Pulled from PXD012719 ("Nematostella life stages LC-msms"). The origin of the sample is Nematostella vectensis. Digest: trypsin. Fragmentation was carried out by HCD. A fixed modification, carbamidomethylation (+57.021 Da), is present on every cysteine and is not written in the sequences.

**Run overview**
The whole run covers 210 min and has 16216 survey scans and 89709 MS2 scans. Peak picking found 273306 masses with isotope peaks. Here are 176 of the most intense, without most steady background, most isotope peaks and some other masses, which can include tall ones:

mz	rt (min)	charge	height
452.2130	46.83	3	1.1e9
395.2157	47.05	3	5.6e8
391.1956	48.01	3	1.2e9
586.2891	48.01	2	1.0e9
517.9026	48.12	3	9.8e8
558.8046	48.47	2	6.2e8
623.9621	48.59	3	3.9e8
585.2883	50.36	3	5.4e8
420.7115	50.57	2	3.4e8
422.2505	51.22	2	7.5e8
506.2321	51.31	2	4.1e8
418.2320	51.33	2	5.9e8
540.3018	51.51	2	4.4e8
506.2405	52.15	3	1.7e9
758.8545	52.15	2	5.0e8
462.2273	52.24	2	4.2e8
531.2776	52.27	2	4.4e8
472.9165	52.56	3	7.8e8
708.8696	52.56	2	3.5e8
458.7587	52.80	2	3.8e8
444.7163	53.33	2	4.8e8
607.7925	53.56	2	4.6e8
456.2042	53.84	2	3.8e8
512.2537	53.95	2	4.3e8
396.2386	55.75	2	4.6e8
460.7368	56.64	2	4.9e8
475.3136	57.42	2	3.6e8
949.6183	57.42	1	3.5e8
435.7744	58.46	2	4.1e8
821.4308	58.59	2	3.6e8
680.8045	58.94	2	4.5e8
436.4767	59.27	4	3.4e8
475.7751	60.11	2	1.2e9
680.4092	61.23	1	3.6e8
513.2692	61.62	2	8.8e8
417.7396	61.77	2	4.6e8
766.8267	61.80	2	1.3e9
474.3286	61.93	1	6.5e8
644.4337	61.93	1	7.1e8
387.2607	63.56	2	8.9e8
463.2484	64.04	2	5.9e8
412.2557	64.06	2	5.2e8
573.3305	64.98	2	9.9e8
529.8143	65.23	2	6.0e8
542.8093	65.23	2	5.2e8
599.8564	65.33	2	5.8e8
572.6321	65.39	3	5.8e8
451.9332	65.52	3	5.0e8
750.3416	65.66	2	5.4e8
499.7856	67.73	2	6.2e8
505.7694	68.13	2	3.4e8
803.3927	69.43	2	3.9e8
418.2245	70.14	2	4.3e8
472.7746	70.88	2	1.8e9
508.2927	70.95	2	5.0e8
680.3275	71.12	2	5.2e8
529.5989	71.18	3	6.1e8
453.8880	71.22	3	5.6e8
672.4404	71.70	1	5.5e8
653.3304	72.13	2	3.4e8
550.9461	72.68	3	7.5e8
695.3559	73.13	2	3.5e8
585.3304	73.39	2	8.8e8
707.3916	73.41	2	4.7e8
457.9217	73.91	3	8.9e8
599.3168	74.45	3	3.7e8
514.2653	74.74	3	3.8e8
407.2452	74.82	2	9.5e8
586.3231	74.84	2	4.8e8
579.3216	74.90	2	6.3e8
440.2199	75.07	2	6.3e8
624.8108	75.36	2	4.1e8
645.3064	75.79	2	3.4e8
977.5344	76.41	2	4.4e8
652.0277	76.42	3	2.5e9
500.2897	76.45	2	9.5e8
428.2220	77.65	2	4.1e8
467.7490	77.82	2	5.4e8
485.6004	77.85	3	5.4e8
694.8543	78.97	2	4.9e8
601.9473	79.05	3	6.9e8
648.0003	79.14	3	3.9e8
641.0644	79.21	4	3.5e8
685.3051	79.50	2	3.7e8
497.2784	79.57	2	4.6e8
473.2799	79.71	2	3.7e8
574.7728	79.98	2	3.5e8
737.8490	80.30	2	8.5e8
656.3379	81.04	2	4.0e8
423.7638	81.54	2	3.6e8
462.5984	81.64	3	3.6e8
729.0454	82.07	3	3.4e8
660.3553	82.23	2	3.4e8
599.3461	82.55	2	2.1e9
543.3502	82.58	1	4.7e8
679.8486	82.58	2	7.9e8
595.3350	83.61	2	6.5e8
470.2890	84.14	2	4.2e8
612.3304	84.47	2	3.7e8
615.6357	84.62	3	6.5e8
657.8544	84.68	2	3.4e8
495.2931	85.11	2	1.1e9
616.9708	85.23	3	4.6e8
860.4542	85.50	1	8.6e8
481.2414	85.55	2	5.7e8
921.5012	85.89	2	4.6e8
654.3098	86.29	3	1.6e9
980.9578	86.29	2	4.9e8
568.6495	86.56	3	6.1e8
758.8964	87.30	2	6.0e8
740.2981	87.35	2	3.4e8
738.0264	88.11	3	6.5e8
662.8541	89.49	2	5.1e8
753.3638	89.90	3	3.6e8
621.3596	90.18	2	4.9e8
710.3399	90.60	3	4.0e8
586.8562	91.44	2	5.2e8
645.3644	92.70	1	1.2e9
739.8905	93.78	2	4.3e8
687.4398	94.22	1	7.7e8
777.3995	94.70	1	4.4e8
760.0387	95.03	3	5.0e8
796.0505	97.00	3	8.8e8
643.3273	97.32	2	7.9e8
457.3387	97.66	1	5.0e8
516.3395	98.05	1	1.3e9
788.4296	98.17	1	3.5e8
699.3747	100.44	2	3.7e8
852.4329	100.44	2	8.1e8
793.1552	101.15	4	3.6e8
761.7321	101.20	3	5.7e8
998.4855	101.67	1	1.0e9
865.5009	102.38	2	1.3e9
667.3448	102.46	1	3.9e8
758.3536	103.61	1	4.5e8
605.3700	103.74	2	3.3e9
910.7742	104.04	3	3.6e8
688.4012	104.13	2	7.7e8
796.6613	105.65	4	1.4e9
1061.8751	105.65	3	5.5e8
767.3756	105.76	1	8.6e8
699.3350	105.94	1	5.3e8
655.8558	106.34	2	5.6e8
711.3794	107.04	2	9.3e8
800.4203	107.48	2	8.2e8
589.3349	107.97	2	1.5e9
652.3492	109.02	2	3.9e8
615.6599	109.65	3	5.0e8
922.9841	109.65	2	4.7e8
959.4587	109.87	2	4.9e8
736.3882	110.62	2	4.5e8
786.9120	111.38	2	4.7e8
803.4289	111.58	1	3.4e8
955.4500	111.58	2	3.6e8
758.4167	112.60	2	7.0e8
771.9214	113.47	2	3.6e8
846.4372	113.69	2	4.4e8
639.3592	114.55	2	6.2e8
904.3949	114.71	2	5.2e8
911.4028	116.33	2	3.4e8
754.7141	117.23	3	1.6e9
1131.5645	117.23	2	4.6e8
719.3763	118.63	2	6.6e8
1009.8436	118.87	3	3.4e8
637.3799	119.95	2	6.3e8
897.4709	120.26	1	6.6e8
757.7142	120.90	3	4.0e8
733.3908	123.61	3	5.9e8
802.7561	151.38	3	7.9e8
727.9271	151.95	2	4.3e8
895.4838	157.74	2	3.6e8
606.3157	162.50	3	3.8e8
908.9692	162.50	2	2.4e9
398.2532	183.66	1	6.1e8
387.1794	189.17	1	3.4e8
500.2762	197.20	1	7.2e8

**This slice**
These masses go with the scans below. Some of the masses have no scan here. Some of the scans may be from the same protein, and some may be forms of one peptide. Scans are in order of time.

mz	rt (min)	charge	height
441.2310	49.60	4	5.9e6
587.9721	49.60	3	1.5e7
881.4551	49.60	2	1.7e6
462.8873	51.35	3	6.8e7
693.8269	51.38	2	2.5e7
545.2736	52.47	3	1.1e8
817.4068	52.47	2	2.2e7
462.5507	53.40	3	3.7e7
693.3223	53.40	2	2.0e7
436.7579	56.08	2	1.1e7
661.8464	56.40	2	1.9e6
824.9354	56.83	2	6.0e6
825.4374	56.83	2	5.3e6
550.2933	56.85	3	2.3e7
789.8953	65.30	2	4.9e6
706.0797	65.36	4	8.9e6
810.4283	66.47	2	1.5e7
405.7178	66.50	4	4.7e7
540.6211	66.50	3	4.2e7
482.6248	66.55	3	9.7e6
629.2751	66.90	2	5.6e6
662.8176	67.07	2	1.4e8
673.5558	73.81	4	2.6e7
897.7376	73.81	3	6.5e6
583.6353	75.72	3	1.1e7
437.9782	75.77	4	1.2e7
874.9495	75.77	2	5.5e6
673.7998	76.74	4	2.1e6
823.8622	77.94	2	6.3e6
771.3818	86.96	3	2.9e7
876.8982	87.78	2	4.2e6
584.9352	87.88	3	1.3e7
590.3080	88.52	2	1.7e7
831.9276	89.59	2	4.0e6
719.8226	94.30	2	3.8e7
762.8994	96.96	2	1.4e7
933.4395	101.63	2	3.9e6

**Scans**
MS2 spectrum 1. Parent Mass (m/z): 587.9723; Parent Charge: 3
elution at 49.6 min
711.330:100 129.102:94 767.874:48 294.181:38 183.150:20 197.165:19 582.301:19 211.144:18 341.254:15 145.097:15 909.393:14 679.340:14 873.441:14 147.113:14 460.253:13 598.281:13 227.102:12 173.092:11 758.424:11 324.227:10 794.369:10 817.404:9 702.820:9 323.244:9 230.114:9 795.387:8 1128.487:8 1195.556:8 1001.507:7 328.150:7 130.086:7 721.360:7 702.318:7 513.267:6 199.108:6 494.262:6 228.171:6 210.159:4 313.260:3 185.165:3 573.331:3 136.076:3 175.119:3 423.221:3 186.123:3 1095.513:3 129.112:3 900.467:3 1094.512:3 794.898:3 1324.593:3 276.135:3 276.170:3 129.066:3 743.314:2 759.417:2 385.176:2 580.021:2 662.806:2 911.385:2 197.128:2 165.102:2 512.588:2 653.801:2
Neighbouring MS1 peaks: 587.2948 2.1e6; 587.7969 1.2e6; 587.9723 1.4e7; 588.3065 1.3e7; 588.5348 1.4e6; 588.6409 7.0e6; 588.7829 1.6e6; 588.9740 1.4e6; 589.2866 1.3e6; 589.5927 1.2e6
Ranked matches: {"KVLPETGKDDGQAEFK": 0.99}
Fragment matches:
711.330	y13(2+)
129.102	y1-18
767.874	y14(2+)
294.181	y2
582.301	precursor-17(3+)
211.144	b2-17
341.254	b3
909.393	y8
679.340	y6
147.113	y1
598.281	y11(2+)
227.102	internal PE
324.227	b3-17
794.369	y7
817.404	y15(2+)
702.820	y13-17(2+)
323.244	b3-18
1195.556	y11
328.150	internal PET
130.086	y1-17
702.318	y13-18(2+)
513.267	internal PETGK
199.108	internal PE-28
494.262	y4
228.171	b2
210.159	b2-18
313.260	a3
423.221	y3
186.123	internal GK
1095.513	y10 13C
1094.512	y10
1324.593	y12
276.170	y2-18
662.806	y12(2+)
653.801	y12-18(2+)

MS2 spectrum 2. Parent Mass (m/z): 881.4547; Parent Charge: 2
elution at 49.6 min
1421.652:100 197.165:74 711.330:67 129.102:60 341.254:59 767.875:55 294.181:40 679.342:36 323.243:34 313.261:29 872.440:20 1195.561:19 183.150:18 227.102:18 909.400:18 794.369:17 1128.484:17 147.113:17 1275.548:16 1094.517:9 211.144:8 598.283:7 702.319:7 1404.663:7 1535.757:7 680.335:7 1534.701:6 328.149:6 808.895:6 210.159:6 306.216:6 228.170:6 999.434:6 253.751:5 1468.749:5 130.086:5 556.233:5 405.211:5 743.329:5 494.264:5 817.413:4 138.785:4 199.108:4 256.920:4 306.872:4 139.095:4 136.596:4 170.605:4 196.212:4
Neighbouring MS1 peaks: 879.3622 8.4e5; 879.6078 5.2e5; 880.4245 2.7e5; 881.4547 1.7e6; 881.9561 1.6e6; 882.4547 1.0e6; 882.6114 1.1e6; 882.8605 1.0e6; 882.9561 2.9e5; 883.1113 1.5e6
Same neutral mass as scan 1, at another charge and at about the same time. Shared peaks include that scan's y7, y8, y10, y11, y11(2+), y13(2+), y14(2+) and y15(2+).
Ranked matches: {"KVLPETGKDDGQAEFK": 0.99}
Fragment matches:
1421.652	y13
711.330	y13(2+)
129.102	y1-18
341.254	b3
767.875	y14(2+)
294.181	y2
679.342	y6
323.243	b3-18
313.261	a3
872.440	precursor-18(2+)
1195.561	y11
227.102	internal PE
909.400	y8
794.369	y7
147.113	y1
1094.517	y10
211.144	b2-17
598.283	y11(2+)
702.319	y13-18(2+)
328.149	internal PET
808.895	y15-17(2+)
210.159	b2-18
228.170	b2
1468.749	b14
130.086	y1-17
405.211	y3-18
494.264	y4
817.413	y15(2+)
199.108	internal PE-28

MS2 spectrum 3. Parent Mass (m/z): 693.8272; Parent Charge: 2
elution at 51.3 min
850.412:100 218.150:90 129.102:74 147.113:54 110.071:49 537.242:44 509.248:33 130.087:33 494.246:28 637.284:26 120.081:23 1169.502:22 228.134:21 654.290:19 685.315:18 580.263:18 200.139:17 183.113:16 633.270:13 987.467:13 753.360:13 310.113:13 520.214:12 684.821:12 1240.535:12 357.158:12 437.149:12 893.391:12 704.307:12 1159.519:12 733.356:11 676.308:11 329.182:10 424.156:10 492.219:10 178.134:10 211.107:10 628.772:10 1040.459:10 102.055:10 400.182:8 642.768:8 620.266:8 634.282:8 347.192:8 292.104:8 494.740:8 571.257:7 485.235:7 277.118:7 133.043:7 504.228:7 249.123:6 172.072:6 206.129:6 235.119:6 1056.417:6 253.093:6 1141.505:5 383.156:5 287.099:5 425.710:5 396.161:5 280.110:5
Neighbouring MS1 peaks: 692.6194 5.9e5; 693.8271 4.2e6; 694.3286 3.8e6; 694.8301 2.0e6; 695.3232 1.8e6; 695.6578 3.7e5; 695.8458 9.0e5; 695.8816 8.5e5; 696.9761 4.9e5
Ranked matches: {"LNGDHPVCFEAK": 0.99}
Fragment matches:
850.412	y7
218.150	y2
129.102	y1-18
147.113	y1
110.071	imm. H
537.242	b5
509.248	a5
130.087	y1-17
637.284	y11(2+)
120.081	imm. F
1169.502	b10
228.134	b2
654.290	y5
685.315	precursor-17(2+)
580.263	y10(2+)
200.139	a2
633.270	internal PVCFE
987.467	y8
753.360	y6
310.113	internal GDH
520.214	b5-17
684.821	precursor-18(2+)
1240.535	b11
357.158	internal PVC
437.149	internal CFE
893.391	b8
704.307	internal PVCFEA
1159.519	y10
733.356	b7
329.182	y3-18
424.156	internal NGDH
211.107	b2-17
628.772	y11-17(2+)
1040.459	b9
102.055	imm. E
400.182	b4
347.192	y3
571.257	y10-18(2+)
485.235	y8-18(2+)
277.118	internal FE
133.043	imm. C(cam)
504.228	internal PVCF
249.123	internal FE-28
172.072	internal NG
235.119	internal HP
253.093	internal DH
1141.505	y10-18
383.156	b4-17
287.099	internal NGD
425.710	y7(2+)

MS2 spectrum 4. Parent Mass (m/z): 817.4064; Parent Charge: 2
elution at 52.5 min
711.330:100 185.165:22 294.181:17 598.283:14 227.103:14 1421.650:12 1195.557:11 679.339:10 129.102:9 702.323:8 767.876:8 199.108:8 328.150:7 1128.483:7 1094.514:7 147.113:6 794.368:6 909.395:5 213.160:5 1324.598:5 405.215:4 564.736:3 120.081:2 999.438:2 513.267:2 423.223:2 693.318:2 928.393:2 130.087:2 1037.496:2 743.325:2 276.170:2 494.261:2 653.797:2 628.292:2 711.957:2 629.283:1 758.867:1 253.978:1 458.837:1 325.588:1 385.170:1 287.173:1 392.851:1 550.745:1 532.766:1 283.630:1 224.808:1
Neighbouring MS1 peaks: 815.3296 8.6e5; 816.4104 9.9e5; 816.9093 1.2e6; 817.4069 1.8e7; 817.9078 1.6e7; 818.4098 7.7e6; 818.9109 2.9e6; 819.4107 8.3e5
Against scan 2, this peptide measures about 128.10 Da lighter. Recurring here: that scan's y7, y8, y10, y11, y11(2+), y13, y13(2+) and y14(2+). Moved by the same mass: that scan's b3 to 213.160 (b2 here).
Ranked matches: {"VLPETGKDDGQAEFK": 0.99}
Fragment matches:
711.330	y13(2+)
185.165	a2
294.181	y2
598.283	y11(2+)
227.103	internal PE
1421.650	y13
1195.557	y11
679.339	y6
129.102	y1-18
702.323	y13-18(2+)
767.876	y14(2+)
199.108	internal PE-28
328.150	internal PET
1094.514	y10
147.113	y1
794.368	y7
909.395	y8
213.160	b2
1324.598	y12
405.215	y3-18
120.081	imm. F
513.267	internal PETGK
423.223	y3
130.087	y1-17
1037.496	y9
276.170	y2-18
494.261	y4
653.797	y12-18(2+)
628.292	internal PETGKD
758.867	y14-18(2+)
385.170	internal PETG
287.173	internal TGK

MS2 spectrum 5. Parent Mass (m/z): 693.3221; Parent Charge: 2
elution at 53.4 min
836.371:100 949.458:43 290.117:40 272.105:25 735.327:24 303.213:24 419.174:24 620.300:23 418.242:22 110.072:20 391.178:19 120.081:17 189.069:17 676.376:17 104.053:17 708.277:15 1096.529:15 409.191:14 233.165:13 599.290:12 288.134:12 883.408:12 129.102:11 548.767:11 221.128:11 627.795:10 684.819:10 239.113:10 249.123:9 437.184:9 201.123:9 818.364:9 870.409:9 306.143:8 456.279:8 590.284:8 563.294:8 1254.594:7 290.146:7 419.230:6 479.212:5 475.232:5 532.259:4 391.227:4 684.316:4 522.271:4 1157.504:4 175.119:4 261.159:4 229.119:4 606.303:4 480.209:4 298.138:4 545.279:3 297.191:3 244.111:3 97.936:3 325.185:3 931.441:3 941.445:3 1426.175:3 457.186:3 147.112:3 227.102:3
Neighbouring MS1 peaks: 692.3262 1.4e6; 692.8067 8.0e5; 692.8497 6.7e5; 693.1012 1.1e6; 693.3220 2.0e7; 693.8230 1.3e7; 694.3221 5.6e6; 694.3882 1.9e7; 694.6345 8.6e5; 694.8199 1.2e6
Ranked matches: {"MGTFITDSDDRK": 0.99}
Fragment matches:
836.371	y7
949.458	y8
290.117	b3
272.105	b3-18
735.327	y6
303.213	y2
419.174	b4-18
620.300	y5
418.242	y3
120.081	imm. F
189.069	b2
104.053	imm. M
1096.529	y9
409.191	a4
233.165	internal FI-28
599.290	y10(2+)
288.134	internal GTF-18
129.102	y1-18
548.767	y9(2+)
221.128	internal TF-28
627.795	y11(2+)
249.123	internal TF
437.184	b4
818.364	y7-18
306.143	internal GTF
590.284	y10-18(2+)
1254.594	y11
419.230	internal GTFI
475.232	y8(2+)
532.259	b5-18
684.316	precursor-18(2+)
261.159	internal FI
931.441	y8-18
147.112	y1

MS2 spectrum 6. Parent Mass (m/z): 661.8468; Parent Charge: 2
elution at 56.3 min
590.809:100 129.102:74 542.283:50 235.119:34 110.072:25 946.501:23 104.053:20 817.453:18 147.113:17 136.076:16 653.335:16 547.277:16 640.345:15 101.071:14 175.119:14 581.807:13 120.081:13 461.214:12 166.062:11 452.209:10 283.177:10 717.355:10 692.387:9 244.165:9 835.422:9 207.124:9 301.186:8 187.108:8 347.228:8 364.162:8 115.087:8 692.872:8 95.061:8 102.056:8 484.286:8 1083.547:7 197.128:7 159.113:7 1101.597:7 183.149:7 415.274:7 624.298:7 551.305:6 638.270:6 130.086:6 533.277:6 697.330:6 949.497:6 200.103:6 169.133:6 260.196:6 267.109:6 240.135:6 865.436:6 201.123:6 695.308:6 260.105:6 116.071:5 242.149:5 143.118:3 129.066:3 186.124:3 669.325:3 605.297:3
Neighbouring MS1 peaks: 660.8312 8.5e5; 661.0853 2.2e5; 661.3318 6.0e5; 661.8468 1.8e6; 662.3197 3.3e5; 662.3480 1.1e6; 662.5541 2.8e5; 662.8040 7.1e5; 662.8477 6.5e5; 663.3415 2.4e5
Ranked matches: {"(+43.01)-VPHEGYIHSIK": 0.80}
Fragment matches:
590.809	y10(2+)
129.102	y1-18
542.283	y9(2+)
235.119	internal PH
110.072	imm. H
946.501	y8
817.453	y7
147.113	y1
136.076	imm. Y
653.335	precursor-17(2+)
581.807	y10-18(2+)
207.124	internal PH-28
347.228	y3
364.162	internal PHE
115.087	a1
102.056	imm. E
484.286	y4
1083.547	y9
130.086	y1-17
533.277	y9-18(2+)
697.330	internal PHEGYI
260.196	y2
267.109	internal HE
240.135	b2
201.123	internal SI

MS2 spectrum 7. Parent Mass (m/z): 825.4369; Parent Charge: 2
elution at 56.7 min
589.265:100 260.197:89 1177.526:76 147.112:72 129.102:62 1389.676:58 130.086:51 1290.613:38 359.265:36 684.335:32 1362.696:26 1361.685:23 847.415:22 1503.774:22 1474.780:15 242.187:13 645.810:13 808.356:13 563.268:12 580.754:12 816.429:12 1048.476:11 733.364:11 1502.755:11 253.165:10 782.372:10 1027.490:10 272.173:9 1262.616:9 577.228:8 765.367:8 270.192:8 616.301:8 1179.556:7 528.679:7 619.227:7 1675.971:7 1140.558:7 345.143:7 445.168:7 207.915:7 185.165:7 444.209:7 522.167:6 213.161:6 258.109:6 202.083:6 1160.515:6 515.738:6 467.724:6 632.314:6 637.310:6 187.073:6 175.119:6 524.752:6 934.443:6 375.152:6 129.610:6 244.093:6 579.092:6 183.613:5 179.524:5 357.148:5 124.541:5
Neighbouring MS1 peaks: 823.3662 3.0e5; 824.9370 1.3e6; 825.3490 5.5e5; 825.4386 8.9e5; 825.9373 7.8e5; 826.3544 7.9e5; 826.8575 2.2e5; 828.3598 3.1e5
Ranked matches: {"LRGYNENSNEIVLK with an M+1 precursor": 0.99}
Fragment matches:
589.265	b10(2+)
260.197	y2
1177.526	b10
147.112	y1
129.102	y1-18
1389.676	b12
130.086	y1-17
1290.613	b11
359.265	y3
1362.696	y12-18 13C
1361.685	y12-18
847.415	b7
242.187	y2-18
645.810	b11(2+)
580.754	b10-17(2+)
816.429	precursor-17(2+)
1048.476	b9
733.364	b6
1502.755	b13
253.165	b2-17
1262.616	a11
270.192	b2
445.168	internal NENS
185.165	internal IV-28
444.209	internal SNEI
213.161	internal IV
202.083	internal NS
1160.515	b10-17
515.738	b9-18(2+)
467.724	b8(2+)
524.752	b9(2+)
934.443	b8
244.093	internal NE

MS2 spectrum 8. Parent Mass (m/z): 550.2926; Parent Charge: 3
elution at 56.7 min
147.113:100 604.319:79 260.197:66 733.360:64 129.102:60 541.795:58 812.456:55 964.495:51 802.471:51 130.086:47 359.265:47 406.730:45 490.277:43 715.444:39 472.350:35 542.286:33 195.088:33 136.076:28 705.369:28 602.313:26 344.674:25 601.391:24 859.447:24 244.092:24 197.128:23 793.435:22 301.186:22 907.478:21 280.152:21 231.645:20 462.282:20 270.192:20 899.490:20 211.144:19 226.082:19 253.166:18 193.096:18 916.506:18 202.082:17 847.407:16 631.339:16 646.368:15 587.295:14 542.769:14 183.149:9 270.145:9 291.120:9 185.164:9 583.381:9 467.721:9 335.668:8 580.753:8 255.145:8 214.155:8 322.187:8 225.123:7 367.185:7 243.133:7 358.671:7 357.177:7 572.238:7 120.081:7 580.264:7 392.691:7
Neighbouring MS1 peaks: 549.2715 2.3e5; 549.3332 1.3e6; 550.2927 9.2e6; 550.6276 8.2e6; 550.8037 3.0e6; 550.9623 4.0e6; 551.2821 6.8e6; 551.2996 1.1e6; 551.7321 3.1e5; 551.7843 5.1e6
Ranked matches: {"LRGYNENSNEIVLK": 0.99}
Fragment matches:
147.113	y1
604.319	b5
260.197	y2
733.360	b6
129.102	y1-18
802.471	y7
130.086	y1-17
359.265	y3
490.277	b4
715.444	y6
472.350	y4
136.076	imm. Y
705.369	a6
601.391	y5
244.092	internal NE
462.282	a4
270.192	b2
899.490	y8-17
226.082	internal NE-18
253.166	b2-17
916.506	y8
202.082	internal NS
847.407	b7
587.295	b5-17
583.381	y5-18
467.721	b8(2+)
580.753	b10-17(2+)
225.123	internal EI-18
367.185	b6(2+)
243.133	internal EI
358.671	b6-17(2+)
357.177	internal NEI
580.264	b10-18(2+)

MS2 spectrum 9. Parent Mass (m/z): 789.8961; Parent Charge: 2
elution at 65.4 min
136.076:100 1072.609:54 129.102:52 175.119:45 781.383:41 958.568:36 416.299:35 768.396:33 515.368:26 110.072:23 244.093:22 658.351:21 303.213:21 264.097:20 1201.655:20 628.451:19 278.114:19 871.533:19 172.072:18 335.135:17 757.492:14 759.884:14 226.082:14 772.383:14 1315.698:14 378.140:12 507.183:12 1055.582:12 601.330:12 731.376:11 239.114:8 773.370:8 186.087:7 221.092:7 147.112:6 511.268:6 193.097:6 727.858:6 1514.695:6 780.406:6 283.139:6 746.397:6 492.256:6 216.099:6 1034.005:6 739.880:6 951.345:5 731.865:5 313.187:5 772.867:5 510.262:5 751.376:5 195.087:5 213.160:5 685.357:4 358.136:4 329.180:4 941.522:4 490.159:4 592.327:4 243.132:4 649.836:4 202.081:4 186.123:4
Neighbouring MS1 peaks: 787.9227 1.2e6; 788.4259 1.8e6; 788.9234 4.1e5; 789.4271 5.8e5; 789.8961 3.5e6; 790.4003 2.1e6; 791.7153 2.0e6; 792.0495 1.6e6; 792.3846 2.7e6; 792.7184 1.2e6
Ranked matches: {"(+43.01)-GYNENSNEIVLKR": 0.85}
Fragment matches:
136.076	imm. Y
1072.609	y9
175.119	y1
781.383	precursor-17(2+)
958.568	y8
416.299	y3
515.368	y4
244.093	internal NE
658.351	y11(2+)
303.213	y2
264.097	b2
1201.655	y10
628.451	y5
278.114	internal YN
871.533	y7
757.492	y6
226.082	internal NE-18
1315.698	y11
378.140	b3
507.183	b4
1055.582	y9-17
601.330	y10(2+)
731.376	y12-17(2+)
216.099	internal NE-28
739.880	y12(2+)
951.345	b8
213.160	internal IV
358.136	internal NEN
490.159	b4-17
592.327	y10-18(2+)
243.132	internal EI
649.836	y11-17(2+)
202.081	internal NS

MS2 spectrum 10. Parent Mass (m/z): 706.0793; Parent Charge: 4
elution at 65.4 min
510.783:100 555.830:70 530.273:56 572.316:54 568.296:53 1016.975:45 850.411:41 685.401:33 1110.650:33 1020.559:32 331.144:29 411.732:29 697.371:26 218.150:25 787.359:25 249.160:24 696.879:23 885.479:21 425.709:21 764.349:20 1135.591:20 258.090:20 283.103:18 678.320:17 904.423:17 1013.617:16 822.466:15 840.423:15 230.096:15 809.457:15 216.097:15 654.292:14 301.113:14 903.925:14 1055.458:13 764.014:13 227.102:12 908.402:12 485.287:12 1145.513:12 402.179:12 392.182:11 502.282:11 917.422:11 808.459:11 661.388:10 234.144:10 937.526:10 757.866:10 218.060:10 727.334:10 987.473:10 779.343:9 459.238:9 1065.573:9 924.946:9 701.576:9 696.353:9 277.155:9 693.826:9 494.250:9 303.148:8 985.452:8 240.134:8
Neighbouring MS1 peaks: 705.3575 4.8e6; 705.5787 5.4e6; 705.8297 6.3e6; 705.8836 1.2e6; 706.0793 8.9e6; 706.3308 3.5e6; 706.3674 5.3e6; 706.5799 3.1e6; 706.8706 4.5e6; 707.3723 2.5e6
Ranked matches: {"KCGIAPCPEYEKLNGDHPVCFEAK with an M+2 precursor": 0.90}
Fragment matches:
530.273	b5
1016.975	y17(2+)
850.411	y7
331.144	internal CGI
218.150	y2
787.359	b7
425.709	y7(2+)
764.349	y19(3+) 13C
678.320	y17(3+)
904.423	y15(2+) 13C
654.292	y5
903.925	y15(2+)
764.014	y19(3+)
908.402	b16-17(2+)
1145.513	y19(2+)
402.179	internal CGIA
502.282	a5
757.866	y13(2+)
987.473	y8
459.238	b4
693.826	y12(2+)
985.452	b17(2+)

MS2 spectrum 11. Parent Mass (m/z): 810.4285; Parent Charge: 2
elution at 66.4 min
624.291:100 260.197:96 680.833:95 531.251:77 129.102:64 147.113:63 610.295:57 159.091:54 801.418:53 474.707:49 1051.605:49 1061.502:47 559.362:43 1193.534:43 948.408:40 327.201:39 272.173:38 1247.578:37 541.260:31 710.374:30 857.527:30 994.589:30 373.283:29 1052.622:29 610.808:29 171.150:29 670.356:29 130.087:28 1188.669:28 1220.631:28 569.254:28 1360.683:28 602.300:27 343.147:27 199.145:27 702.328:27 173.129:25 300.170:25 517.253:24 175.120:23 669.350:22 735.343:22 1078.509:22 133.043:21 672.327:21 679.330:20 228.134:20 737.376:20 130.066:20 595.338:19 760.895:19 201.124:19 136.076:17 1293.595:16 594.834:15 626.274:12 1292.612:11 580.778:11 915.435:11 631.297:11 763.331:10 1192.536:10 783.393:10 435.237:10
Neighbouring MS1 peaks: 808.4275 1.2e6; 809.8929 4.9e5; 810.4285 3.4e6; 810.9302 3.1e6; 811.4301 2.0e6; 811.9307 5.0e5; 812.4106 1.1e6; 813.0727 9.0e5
Ranked matches: {"VTCAHGHGQIWLIK": 0.99}
Fragment matches:
624.291	b11(2+)
260.197	y2
680.833	b12(2+)
531.251	b10(2+)
129.102	y1-18
147.113	y1
159.091	imm. W
801.418	precursor-18(2+)
474.707	b9(2+)
1051.605	y9
1061.502	b10
559.362	y4
948.408	b9
1247.578	b11
541.260	a5
710.374	y12(2+)
857.527	y7
994.589	y8
373.283	y3
130.087	y1-17
1188.669	y10
569.254	b5
343.147	b3-18
173.129	a2
300.170	internal IW
133.043	imm. C(cam)
672.327	b12-17(2+)
737.376	b13(2+)
595.338	y10(2+) 13C
760.895	y13(2+)
201.124	b2
594.834	y10(2+)
626.274	b6
763.331	b7
Likely also present: VVQVDYMNPHYPR [z=2] - y1 175.120, b2 199.145, y2 272.173, b3 327.201, y3 435.237, y5 669.350, y6 783.393

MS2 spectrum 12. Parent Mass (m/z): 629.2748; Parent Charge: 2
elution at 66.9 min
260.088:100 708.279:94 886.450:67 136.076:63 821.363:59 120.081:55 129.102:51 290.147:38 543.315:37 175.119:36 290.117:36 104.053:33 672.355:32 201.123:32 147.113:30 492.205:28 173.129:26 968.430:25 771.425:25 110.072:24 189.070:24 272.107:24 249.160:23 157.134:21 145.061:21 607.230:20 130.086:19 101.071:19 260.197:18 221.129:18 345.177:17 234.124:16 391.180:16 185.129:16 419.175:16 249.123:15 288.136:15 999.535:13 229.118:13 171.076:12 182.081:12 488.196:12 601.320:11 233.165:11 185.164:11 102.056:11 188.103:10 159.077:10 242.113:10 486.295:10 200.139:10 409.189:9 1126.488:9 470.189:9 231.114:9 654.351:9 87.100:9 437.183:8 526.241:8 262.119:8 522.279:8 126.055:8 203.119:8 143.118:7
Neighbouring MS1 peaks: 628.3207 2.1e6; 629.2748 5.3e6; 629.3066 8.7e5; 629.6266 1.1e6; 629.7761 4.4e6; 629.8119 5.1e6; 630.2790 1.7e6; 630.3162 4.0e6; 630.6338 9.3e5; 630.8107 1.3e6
Relative to scan 5, the neutral mass is about 128.09 Da lighter. The peaks in common include scan 5's b2, b3 and b4. Moved by the same mass: scan 5's y2 to 175.119 (y1 here), y3 to 290.147 (y2 here), y5 to 492.205 (y4 here), y6 to 607.230 (y5 here), y7 to 708.279 (y6 here).
Ranked matches: {"MGTFITDSDDR": 0.99}
Fragment matches:
708.279	y6
821.363	y7
120.081	imm. F
290.147	y2
175.119	y1
290.117	b3
104.053	imm. M
492.205	y4
968.430	y8
189.070	b2
272.107	b3-18
607.230	y5
419.175	b4-18
409.189	a4
1126.488	y10
437.183	b4
526.241	y9-18(2+)
262.119	a3

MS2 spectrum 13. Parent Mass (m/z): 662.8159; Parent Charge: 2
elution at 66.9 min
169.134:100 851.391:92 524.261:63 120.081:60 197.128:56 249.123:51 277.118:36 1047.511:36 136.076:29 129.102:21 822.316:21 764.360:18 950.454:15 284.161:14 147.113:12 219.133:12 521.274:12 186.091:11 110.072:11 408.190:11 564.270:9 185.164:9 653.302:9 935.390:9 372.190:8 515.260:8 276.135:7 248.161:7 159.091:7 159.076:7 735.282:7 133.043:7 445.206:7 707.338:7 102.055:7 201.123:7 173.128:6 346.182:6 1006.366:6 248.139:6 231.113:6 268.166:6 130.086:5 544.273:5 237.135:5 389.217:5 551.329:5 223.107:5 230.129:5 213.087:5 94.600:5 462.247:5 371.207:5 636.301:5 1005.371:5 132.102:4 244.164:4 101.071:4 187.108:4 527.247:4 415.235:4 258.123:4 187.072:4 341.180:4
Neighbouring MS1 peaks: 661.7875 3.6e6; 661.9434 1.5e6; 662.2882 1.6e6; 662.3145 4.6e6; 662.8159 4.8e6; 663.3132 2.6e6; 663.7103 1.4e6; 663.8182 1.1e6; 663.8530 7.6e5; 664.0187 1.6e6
Ranked matches: {"FEPVSGADLCTK with an M+1 precursor": 0.99}
Fragment matches:
169.134	internal PV-28
851.391	y8
524.261	y10(2+)
120.081	imm. F
197.128	internal PV
249.123	a2
277.118	b2
1047.511	y10
129.102	y1-18
764.360	y7
950.454	y9
284.161	internal PVS
147.113	y1
521.274	y4
408.190	y3
515.260	y10-18(2+)
248.161	y2
159.076	internal AD-28
133.043	imm. C(cam)
707.338	y6
102.055	imm. E
130.086	y1-17
636.301	y5
187.108	internal VS
527.247	internal PVSGAD
187.072	internal AD
341.180	internal PVSG

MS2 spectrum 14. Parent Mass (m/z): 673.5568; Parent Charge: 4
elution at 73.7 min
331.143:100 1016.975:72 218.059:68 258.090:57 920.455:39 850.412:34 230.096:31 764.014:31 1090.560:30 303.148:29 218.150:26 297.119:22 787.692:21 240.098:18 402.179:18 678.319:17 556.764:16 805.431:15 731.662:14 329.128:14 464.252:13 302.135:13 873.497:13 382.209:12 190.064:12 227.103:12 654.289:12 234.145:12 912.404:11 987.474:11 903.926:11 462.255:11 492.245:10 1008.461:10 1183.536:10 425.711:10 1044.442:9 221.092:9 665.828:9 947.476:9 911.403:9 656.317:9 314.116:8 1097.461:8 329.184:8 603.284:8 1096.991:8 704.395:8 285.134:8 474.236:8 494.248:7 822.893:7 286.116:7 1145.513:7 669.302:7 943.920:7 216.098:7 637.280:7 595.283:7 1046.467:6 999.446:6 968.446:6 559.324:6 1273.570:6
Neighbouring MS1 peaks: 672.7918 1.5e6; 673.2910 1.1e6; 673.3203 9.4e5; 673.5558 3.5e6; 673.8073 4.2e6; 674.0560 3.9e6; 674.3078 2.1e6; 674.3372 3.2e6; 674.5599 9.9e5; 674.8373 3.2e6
Relative to scan 3, the neutral mass is about 1304.56 Da heavier. Shared peaks include scan 3's y2, y5, y7, y7(2+), y8 and y11(2+).
Ranked matches: {"CGIAPCPEYEKLNGDHPVCFEAK": 0.99}
Fragment matches:
331.143	b3
1016.975	y17(2+)
218.059	b2
258.090	internal PC
850.412	y7
230.096	internal PC-28
764.014	y19(3+)
303.148	a3
218.150	y2
787.692	y20(3+)
402.179	b4
678.319	y17(3+)
731.662	y18(3+)
329.128	internal APC
190.064	a2
227.103	internal PE
654.289	y5
987.474	y8
903.926	y15(2+)
1008.461	y17-17(2+)
425.711	y7(2+)
329.184	y3-18
1096.991	y18(2+)
1145.513	y19(2+)
669.302	precursor-17(4+)
637.280	y11(2+)
968.446	y16(2+)
1273.570	y11

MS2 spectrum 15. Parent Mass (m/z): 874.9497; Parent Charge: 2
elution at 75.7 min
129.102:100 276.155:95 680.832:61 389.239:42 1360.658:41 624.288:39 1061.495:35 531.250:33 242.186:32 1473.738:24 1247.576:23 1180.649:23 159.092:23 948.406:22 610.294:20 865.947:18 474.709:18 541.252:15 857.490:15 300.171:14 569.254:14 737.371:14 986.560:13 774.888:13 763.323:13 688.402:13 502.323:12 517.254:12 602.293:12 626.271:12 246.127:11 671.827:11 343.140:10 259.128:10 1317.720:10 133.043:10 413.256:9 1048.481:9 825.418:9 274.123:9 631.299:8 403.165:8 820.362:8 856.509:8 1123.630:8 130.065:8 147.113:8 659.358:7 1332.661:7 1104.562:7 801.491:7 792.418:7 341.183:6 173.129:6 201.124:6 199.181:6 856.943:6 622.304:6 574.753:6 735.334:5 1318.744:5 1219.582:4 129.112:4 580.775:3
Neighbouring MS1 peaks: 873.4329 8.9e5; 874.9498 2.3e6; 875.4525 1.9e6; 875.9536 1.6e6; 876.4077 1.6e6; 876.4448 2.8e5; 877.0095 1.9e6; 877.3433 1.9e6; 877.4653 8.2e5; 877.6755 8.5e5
Against scan 11, the neutral mass is about 129.04 Da heavier. The peaks in common include scan 11's b9, b9(2+), b10, b10(2+), b11, b11(2+), b12(2+) and b13(2+). Shifted by that mass: that scan's y1 to 276.155 (y2 here), y2 to 389.239 (y3 here), y3 to 502.323 (y4 here), y4 to 688.402 (y5 here), y7 to 986.560 (y8 here).
Ranked matches: {"VTCAHGHGQIWLIKE": 0.99}
Fragment matches:
276.155	y2
680.832	b12(2+)
389.239	y3
1360.658	b12
624.288	b11(2+)
1061.495	b10
531.250	b10(2+)
242.186	internal IK
1473.738	b13
1247.576	b11
1180.649	y10
159.092	imm. W
948.406	b9
865.947	precursor-18(2+)
474.709	b9(2+)
541.252	a5
300.171	internal IW
569.254	b5
737.371	b13(2+)
986.560	y8
774.888	y13(2+)
763.323	b7
688.402	y5
502.323	y4
626.271	b6
671.827	b12-18(2+)
343.140	b3-18
259.128	y2-17
1317.720	y11
133.043	imm. C(cam)
413.256	internal IWL
825.418	y14(2+)
820.362	b8
1123.630	y9
659.358	y11(2+)
1332.661	a12
801.491	y6
792.418	b14-18(2+)
173.129	a2
201.124	b2
735.334	a7
1219.582	a11

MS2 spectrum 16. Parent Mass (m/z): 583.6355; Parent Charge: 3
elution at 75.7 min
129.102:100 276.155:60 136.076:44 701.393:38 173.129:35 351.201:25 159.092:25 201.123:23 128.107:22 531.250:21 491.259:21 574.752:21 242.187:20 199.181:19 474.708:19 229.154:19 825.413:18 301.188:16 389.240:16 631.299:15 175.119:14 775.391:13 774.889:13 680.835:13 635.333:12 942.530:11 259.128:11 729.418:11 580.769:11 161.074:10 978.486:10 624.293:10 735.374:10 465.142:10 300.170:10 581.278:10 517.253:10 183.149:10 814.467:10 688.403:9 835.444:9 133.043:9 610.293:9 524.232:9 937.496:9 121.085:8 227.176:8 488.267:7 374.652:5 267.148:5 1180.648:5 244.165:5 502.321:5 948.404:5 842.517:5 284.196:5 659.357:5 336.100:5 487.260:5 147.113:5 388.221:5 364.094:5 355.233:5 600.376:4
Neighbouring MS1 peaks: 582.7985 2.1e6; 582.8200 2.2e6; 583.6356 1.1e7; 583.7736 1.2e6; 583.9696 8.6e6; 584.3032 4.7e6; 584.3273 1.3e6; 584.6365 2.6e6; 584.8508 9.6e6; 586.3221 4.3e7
The same neutral mass as scan 15, at another charge and at about the same time. Shared peaks include that scan's y2, y3, y4, y5, y10, y11(2+), y13(2+) and y14(2+).
Ranked matches: {"VTCAHGHGQIWLIKE": 0.99}
Fragment matches:
276.155	y2
173.129	a2
159.092	imm. W
201.123	b2
531.250	b10(2+)
474.708	b9(2+)
825.413	y14(2+)
389.240	y3
775.391	y13(2+) 13C
774.889	y13(2+)
680.835	b12(2+)
259.128	y2-17
624.293	b11(2+)
688.403	y5
133.043	imm. C(cam)
1180.648	y10
502.321	y4
948.404	b9
659.357	y11(2+)

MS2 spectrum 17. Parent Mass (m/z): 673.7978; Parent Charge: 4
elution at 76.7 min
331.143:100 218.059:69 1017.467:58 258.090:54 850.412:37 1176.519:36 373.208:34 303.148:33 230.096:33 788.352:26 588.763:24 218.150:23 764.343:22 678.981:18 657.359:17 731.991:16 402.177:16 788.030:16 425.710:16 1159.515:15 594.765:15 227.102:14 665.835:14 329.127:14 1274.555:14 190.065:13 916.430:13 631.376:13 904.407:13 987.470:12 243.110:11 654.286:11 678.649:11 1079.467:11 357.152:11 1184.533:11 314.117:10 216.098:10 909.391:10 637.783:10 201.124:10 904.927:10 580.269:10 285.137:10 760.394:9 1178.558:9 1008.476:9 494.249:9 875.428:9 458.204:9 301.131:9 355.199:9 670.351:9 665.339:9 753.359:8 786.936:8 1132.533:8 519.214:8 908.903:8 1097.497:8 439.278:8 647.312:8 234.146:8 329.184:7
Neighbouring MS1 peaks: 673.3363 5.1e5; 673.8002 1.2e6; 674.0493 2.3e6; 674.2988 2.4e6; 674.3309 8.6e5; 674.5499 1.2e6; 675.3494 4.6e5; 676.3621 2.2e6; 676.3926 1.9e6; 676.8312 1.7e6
Relative to scan 14, this peptide measures about 0.96 Da heavier. Shared peaks include scan 14's b2, b3, b4, y2, y5, y7, y7(2+) and y8. Moved by the same mass, divided by the ion's charge: that scan's y11 to 1274.555, y15(2+) to 904.407, y17(2+) to 1017.467, y17(3+) to 678.649, y18(2+) to 1097.497.
Ranked matches: {"CGIAPCPEYEKLN(+0.98)GDHPVCFEAK": 0.99}
Fragment matches:
331.143	b3
218.059	b2
1017.467	y17(2+)
258.090	internal PC
850.412	y7
303.148	a3
230.096	internal PC-28
218.150	y2
764.343	y19(3+)
678.981	y17(3+) 13C
731.991	y18(3+)
402.177	b4
788.030	y20(3+)
425.710	y7(2+)
1159.515	y10
227.102	internal PE
329.127	internal APC
1274.555	y11
190.065	a2
904.407	y15(2+)
987.470	y8
654.286	y5
678.649	y17(3+)
637.783	y11(2+)
201.124	y2-17
580.269	y10(2+)
1008.476	y17-18(2+)
753.359	y6
1097.497	y18(2+)
329.184	y3-18

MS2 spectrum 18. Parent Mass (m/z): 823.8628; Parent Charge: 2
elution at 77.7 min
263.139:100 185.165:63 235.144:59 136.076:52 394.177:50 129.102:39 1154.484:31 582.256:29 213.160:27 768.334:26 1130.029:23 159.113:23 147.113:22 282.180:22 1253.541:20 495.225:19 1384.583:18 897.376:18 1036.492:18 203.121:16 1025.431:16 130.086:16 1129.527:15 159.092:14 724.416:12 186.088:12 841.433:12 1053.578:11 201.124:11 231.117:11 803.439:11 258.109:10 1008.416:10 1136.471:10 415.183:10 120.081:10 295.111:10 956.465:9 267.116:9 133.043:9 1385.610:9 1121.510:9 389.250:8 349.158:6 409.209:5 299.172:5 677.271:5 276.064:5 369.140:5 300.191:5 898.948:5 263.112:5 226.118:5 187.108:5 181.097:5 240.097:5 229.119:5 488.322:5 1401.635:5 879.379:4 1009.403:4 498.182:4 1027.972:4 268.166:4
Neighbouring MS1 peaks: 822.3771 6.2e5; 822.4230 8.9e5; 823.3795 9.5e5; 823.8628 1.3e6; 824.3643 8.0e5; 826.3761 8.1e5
Ranked matches: {"VYMVEQEWSTCSK": 0.99}
Fragment matches:
263.139	b2
235.144	a2
136.076	imm. Y
394.177	b3
129.102	y1-18
1154.484	y9
582.256	y5
768.334	y6
147.113	y1
1253.541	b10
495.225	y4
1384.583	y11
897.376	y7
203.121	internal MV-28
1025.431	y8
130.086	y1-17
159.092	imm. W
201.124	internal VE-28
231.117	internal MV
258.109	internal EQ
1008.416	y8-17
1136.471	y9-18
295.111	internal YM
267.116	internal YM-28
133.043	imm. C(cam)
240.097	internal EQ-18
229.119	internal VE
879.379	b7

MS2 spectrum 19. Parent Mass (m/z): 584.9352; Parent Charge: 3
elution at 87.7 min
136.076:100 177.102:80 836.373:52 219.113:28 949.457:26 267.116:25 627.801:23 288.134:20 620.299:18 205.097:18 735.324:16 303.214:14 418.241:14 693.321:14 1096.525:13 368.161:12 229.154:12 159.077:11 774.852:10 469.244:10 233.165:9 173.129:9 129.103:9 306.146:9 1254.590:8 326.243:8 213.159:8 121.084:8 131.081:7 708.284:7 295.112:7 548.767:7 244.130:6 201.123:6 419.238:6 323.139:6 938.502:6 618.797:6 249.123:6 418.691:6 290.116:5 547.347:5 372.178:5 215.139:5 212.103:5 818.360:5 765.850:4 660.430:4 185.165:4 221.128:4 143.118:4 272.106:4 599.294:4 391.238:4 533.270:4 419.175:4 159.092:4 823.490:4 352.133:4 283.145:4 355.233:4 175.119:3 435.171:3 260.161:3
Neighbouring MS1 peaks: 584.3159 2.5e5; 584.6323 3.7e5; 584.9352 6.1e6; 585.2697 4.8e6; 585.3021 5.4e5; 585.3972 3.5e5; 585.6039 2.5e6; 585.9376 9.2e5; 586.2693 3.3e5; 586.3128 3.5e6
Compared with scan 5, this peptide measures about 367.15 Da heavier. Shared peaks include that scan's y6, y7, y8, y9, y9(2+), y10(2+), y11 and y11(2+).
Ranked matches: {"GFYMGTFITDSDDRK": 0.99}
Fragment matches:
136.076	imm. Y
177.102	a2
836.373	y7
949.457	y8
267.116	internal YM-28
627.801	y11(2+)
288.134	internal GTF-18
620.299	y5
205.097	b2
735.324	y6
303.214	y2
418.241	y3
693.321	y12(2+)
1096.525	y9
368.161	b3
159.077	internal GT
774.852	y13(2+)
129.103	y1-18
306.146	internal GTF
1254.590	y11
131.081	internal GT-28
295.112	internal YM
548.767	y9(2+)
618.797	y11-18(2+)
249.123	internal TF
418.691	y7(2+)
290.116	internal MGT
215.139	internal IT
818.360	y7-18
765.850	y13-18(2+)
221.128	internal TF-28
272.106	internal MGT-18
599.294	y10(2+)
533.270	y4
352.133	internal YMG

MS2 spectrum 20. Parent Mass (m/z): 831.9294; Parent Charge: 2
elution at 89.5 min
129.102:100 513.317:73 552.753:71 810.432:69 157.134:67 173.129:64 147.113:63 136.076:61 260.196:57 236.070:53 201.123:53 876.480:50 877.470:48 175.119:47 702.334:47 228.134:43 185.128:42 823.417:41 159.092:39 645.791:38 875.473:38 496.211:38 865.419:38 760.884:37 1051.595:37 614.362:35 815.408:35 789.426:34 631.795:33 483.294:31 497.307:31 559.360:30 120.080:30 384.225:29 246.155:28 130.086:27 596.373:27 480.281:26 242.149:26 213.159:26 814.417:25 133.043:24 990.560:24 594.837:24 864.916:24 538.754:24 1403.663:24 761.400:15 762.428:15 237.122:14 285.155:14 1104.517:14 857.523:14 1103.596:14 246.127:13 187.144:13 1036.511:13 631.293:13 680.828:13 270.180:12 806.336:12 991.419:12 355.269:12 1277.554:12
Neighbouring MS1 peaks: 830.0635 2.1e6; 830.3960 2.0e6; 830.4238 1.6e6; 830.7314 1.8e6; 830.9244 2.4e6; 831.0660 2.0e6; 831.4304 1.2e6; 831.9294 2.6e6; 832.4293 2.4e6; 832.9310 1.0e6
Ranked matches: {"(+43.01)-VTCAHGHGQIWLIK": 0.50}
Fragment matches:
129.102	y1-18
552.753	b10(2+)
147.113	y1
260.196	y2
702.334	b12(2+)
823.417	precursor-17(2+)
159.092	imm. W
645.791	b11(2+)
496.211	b9(2+)
760.884	y13(2+)
1051.595	y9
559.360	y4
130.086	y1-17
133.043	imm. C(cam)
594.837	y10(2+)
1403.663	b12
857.523	y7
806.336	b7
991.419	b9
355.269	y3-18

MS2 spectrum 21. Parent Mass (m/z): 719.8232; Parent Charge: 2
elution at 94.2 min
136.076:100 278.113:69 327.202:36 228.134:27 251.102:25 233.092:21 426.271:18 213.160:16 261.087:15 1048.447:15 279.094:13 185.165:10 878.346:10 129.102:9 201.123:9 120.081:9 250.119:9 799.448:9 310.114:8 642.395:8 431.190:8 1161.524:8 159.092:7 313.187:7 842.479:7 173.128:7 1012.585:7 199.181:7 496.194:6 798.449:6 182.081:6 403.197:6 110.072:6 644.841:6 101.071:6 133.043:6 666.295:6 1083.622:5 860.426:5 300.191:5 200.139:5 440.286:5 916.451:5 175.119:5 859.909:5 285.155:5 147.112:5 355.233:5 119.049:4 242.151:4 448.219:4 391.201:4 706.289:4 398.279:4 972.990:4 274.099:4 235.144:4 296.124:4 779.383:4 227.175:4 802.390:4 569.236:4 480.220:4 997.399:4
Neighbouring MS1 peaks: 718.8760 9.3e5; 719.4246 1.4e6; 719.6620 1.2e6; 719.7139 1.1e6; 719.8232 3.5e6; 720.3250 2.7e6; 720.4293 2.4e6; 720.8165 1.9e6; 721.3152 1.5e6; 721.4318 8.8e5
Ranked matches: {"YNLGIGDHWSNY": 0.99}
Fragment matches:
136.076	imm. Y
278.113	b2
228.134	internal NL
261.087	b2-17
1048.447	y9
279.094	y2-17
878.346	y7
250.119	a2
310.114	internal GDH
431.190	b4-17
1161.524	y10
159.092	imm. W
496.194	internal GDHW
182.081	y1
110.072	imm. H
200.139	internal NL-28
285.155	internal NLG
448.219	b4
391.201	b3
706.289	y5
296.124	y2
569.236	y4

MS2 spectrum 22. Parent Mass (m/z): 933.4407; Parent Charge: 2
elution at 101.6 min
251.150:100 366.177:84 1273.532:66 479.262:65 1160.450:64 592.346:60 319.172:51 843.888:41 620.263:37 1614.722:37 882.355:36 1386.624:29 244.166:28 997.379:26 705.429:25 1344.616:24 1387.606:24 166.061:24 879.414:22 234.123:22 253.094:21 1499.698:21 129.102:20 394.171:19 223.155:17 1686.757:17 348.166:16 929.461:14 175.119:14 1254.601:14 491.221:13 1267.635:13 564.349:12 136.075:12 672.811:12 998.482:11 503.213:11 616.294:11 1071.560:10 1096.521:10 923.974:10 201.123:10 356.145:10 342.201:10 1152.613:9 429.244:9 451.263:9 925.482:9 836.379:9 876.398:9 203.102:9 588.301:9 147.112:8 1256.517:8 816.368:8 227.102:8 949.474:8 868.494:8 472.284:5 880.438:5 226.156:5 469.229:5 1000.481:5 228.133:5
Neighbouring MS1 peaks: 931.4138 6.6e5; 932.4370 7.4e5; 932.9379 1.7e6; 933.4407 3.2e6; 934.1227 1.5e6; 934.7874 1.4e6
Relative to scan 19, this peptide measures about 113.08 Da heavier. Shared peaks include that scan's y7, y8, y9 and y11.
Ranked matches: {"LGFYMGTFITDSDDRK": 0.65}
Fragment matches:
129.102	y1-18
1254.601	y11
136.075	imm. Y
1096.521	y9
836.379	y7
147.112	y1
949.474	y8

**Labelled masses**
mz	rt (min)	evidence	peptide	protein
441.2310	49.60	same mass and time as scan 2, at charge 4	KVLPETGKDDGQAEFK	Uncharacterized protein (A7S971)
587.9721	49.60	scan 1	KVLPETGKDDGQAEFK	Uncharacterized protein (A7S971)
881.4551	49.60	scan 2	KVLPETGKDDGQAEFK	Uncharacterized protein (A7S971)
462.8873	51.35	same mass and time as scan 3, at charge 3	LNGDHPVCFEAK	Uncharacterized protein (A7S971)
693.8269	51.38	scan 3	LNGDHPVCFEAK	Uncharacterized protein (A7S971)
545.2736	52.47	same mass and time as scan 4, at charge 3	VLPETGKDDGQAEFK	Uncharacterized protein (A7S971)
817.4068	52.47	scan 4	VLPETGKDDGQAEFK	Uncharacterized protein (A7S971)
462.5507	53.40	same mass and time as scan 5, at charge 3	MGTFITDSDDRK	Uncharacterized protein (A7S971)
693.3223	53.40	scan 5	MGTFITDSDDRK	Uncharacterized protein (A7S971)
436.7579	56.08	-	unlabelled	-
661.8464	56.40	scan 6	(+43.01)-VPHEGYIHSIK (uncertain)	Uncharacterized protein (A7S971), if the peptide is right
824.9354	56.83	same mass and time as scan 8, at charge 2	LRGYNENSNEIVLK	Uncharacterized protein (A7S971)
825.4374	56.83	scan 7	LRGYNENSNEIVLK with an M+1 precursor	Uncharacterized protein (A7S971)
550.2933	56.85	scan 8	LRGYNENSNEIVLK	Uncharacterized protein (A7S971)
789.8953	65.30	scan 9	(+43.01)-GYNENSNEIVLKR	Uncharacterized protein (A7S971)
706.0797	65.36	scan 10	KCGIAPCPEYEKLNGDHPVCFEAK with an M+2 precursor	Uncharacterized protein (A7S971)
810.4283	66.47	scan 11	VTCAHGHGQIWLIK	Uncharacterized protein (A7S971)
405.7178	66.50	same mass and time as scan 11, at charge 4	VTCAHGHGQIWLIK	Uncharacterized protein (A7S971)
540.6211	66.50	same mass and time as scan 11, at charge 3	VTCAHGHGQIWLIK	Uncharacterized protein (A7S971)
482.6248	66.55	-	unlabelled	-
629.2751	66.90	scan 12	MGTFITDSDDR	Uncharacterized protein (A7S971)
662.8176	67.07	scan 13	FEPVSGADLCTK with an M+1 precursor	Uncharacterized protein (A7S971)
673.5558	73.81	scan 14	CGIAPCPEYEKLNGDHPVCFEAK	Uncharacterized protein (A7S971)
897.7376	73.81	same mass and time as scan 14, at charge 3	CGIAPCPEYEKLNGDHPVCFEAK	Uncharacterized protein (A7S971)
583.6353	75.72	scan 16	VTCAHGHGQIWLIKE	Uncharacterized protein (A7S971)
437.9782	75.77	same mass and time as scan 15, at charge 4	VTCAHGHGQIWLIKE	Uncharacterized protein (A7S971)
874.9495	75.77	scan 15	VTCAHGHGQIWLIKE	Uncharacterized protein (A7S971)
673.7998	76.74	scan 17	CGIAPCPEYEKLN(+0.98)GDHPVCFEAK	Uncharacterized protein (A7S971)
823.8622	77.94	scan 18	VYMVEQEWSTCSK	Uncharacterized protein (A7S971)
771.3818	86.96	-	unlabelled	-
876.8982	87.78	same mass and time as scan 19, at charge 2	GFYMGTFITDSDDRK	Uncharacterized protein (A7S971)
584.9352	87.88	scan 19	GFYMGTFITDSDDRK	Uncharacterized protein (A7S971)
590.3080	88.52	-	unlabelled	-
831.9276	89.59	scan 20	(+43.01)-VTCAHGHGQIWLIK (only a guess)	Uncharacterized protein (A7S971), if the peptide is right
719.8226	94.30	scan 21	YNLGIGDHWSNY	Uncharacterized protein (A7S971)
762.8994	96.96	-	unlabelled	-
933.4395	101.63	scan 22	LGFYMGTFITDSDDRK (uncertain)	Uncharacterized protein (A7S971), if the peptide is right

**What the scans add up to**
- Scans 1, 2, 3, 4, 5, 7, 8, 9, 10, 11, 12, 13, 14, 15, 16, 17, 18, 19 and 21: 15 peptides of Uncharacterized protein (NEMVEDRAFT_v1g208719, A7S971). These scans cover residues 102-126, 136-147, 215-238, 265-279, 297-326 and 335-349 of its 393 residues. Scans 6, 20 and 22 may belong here too.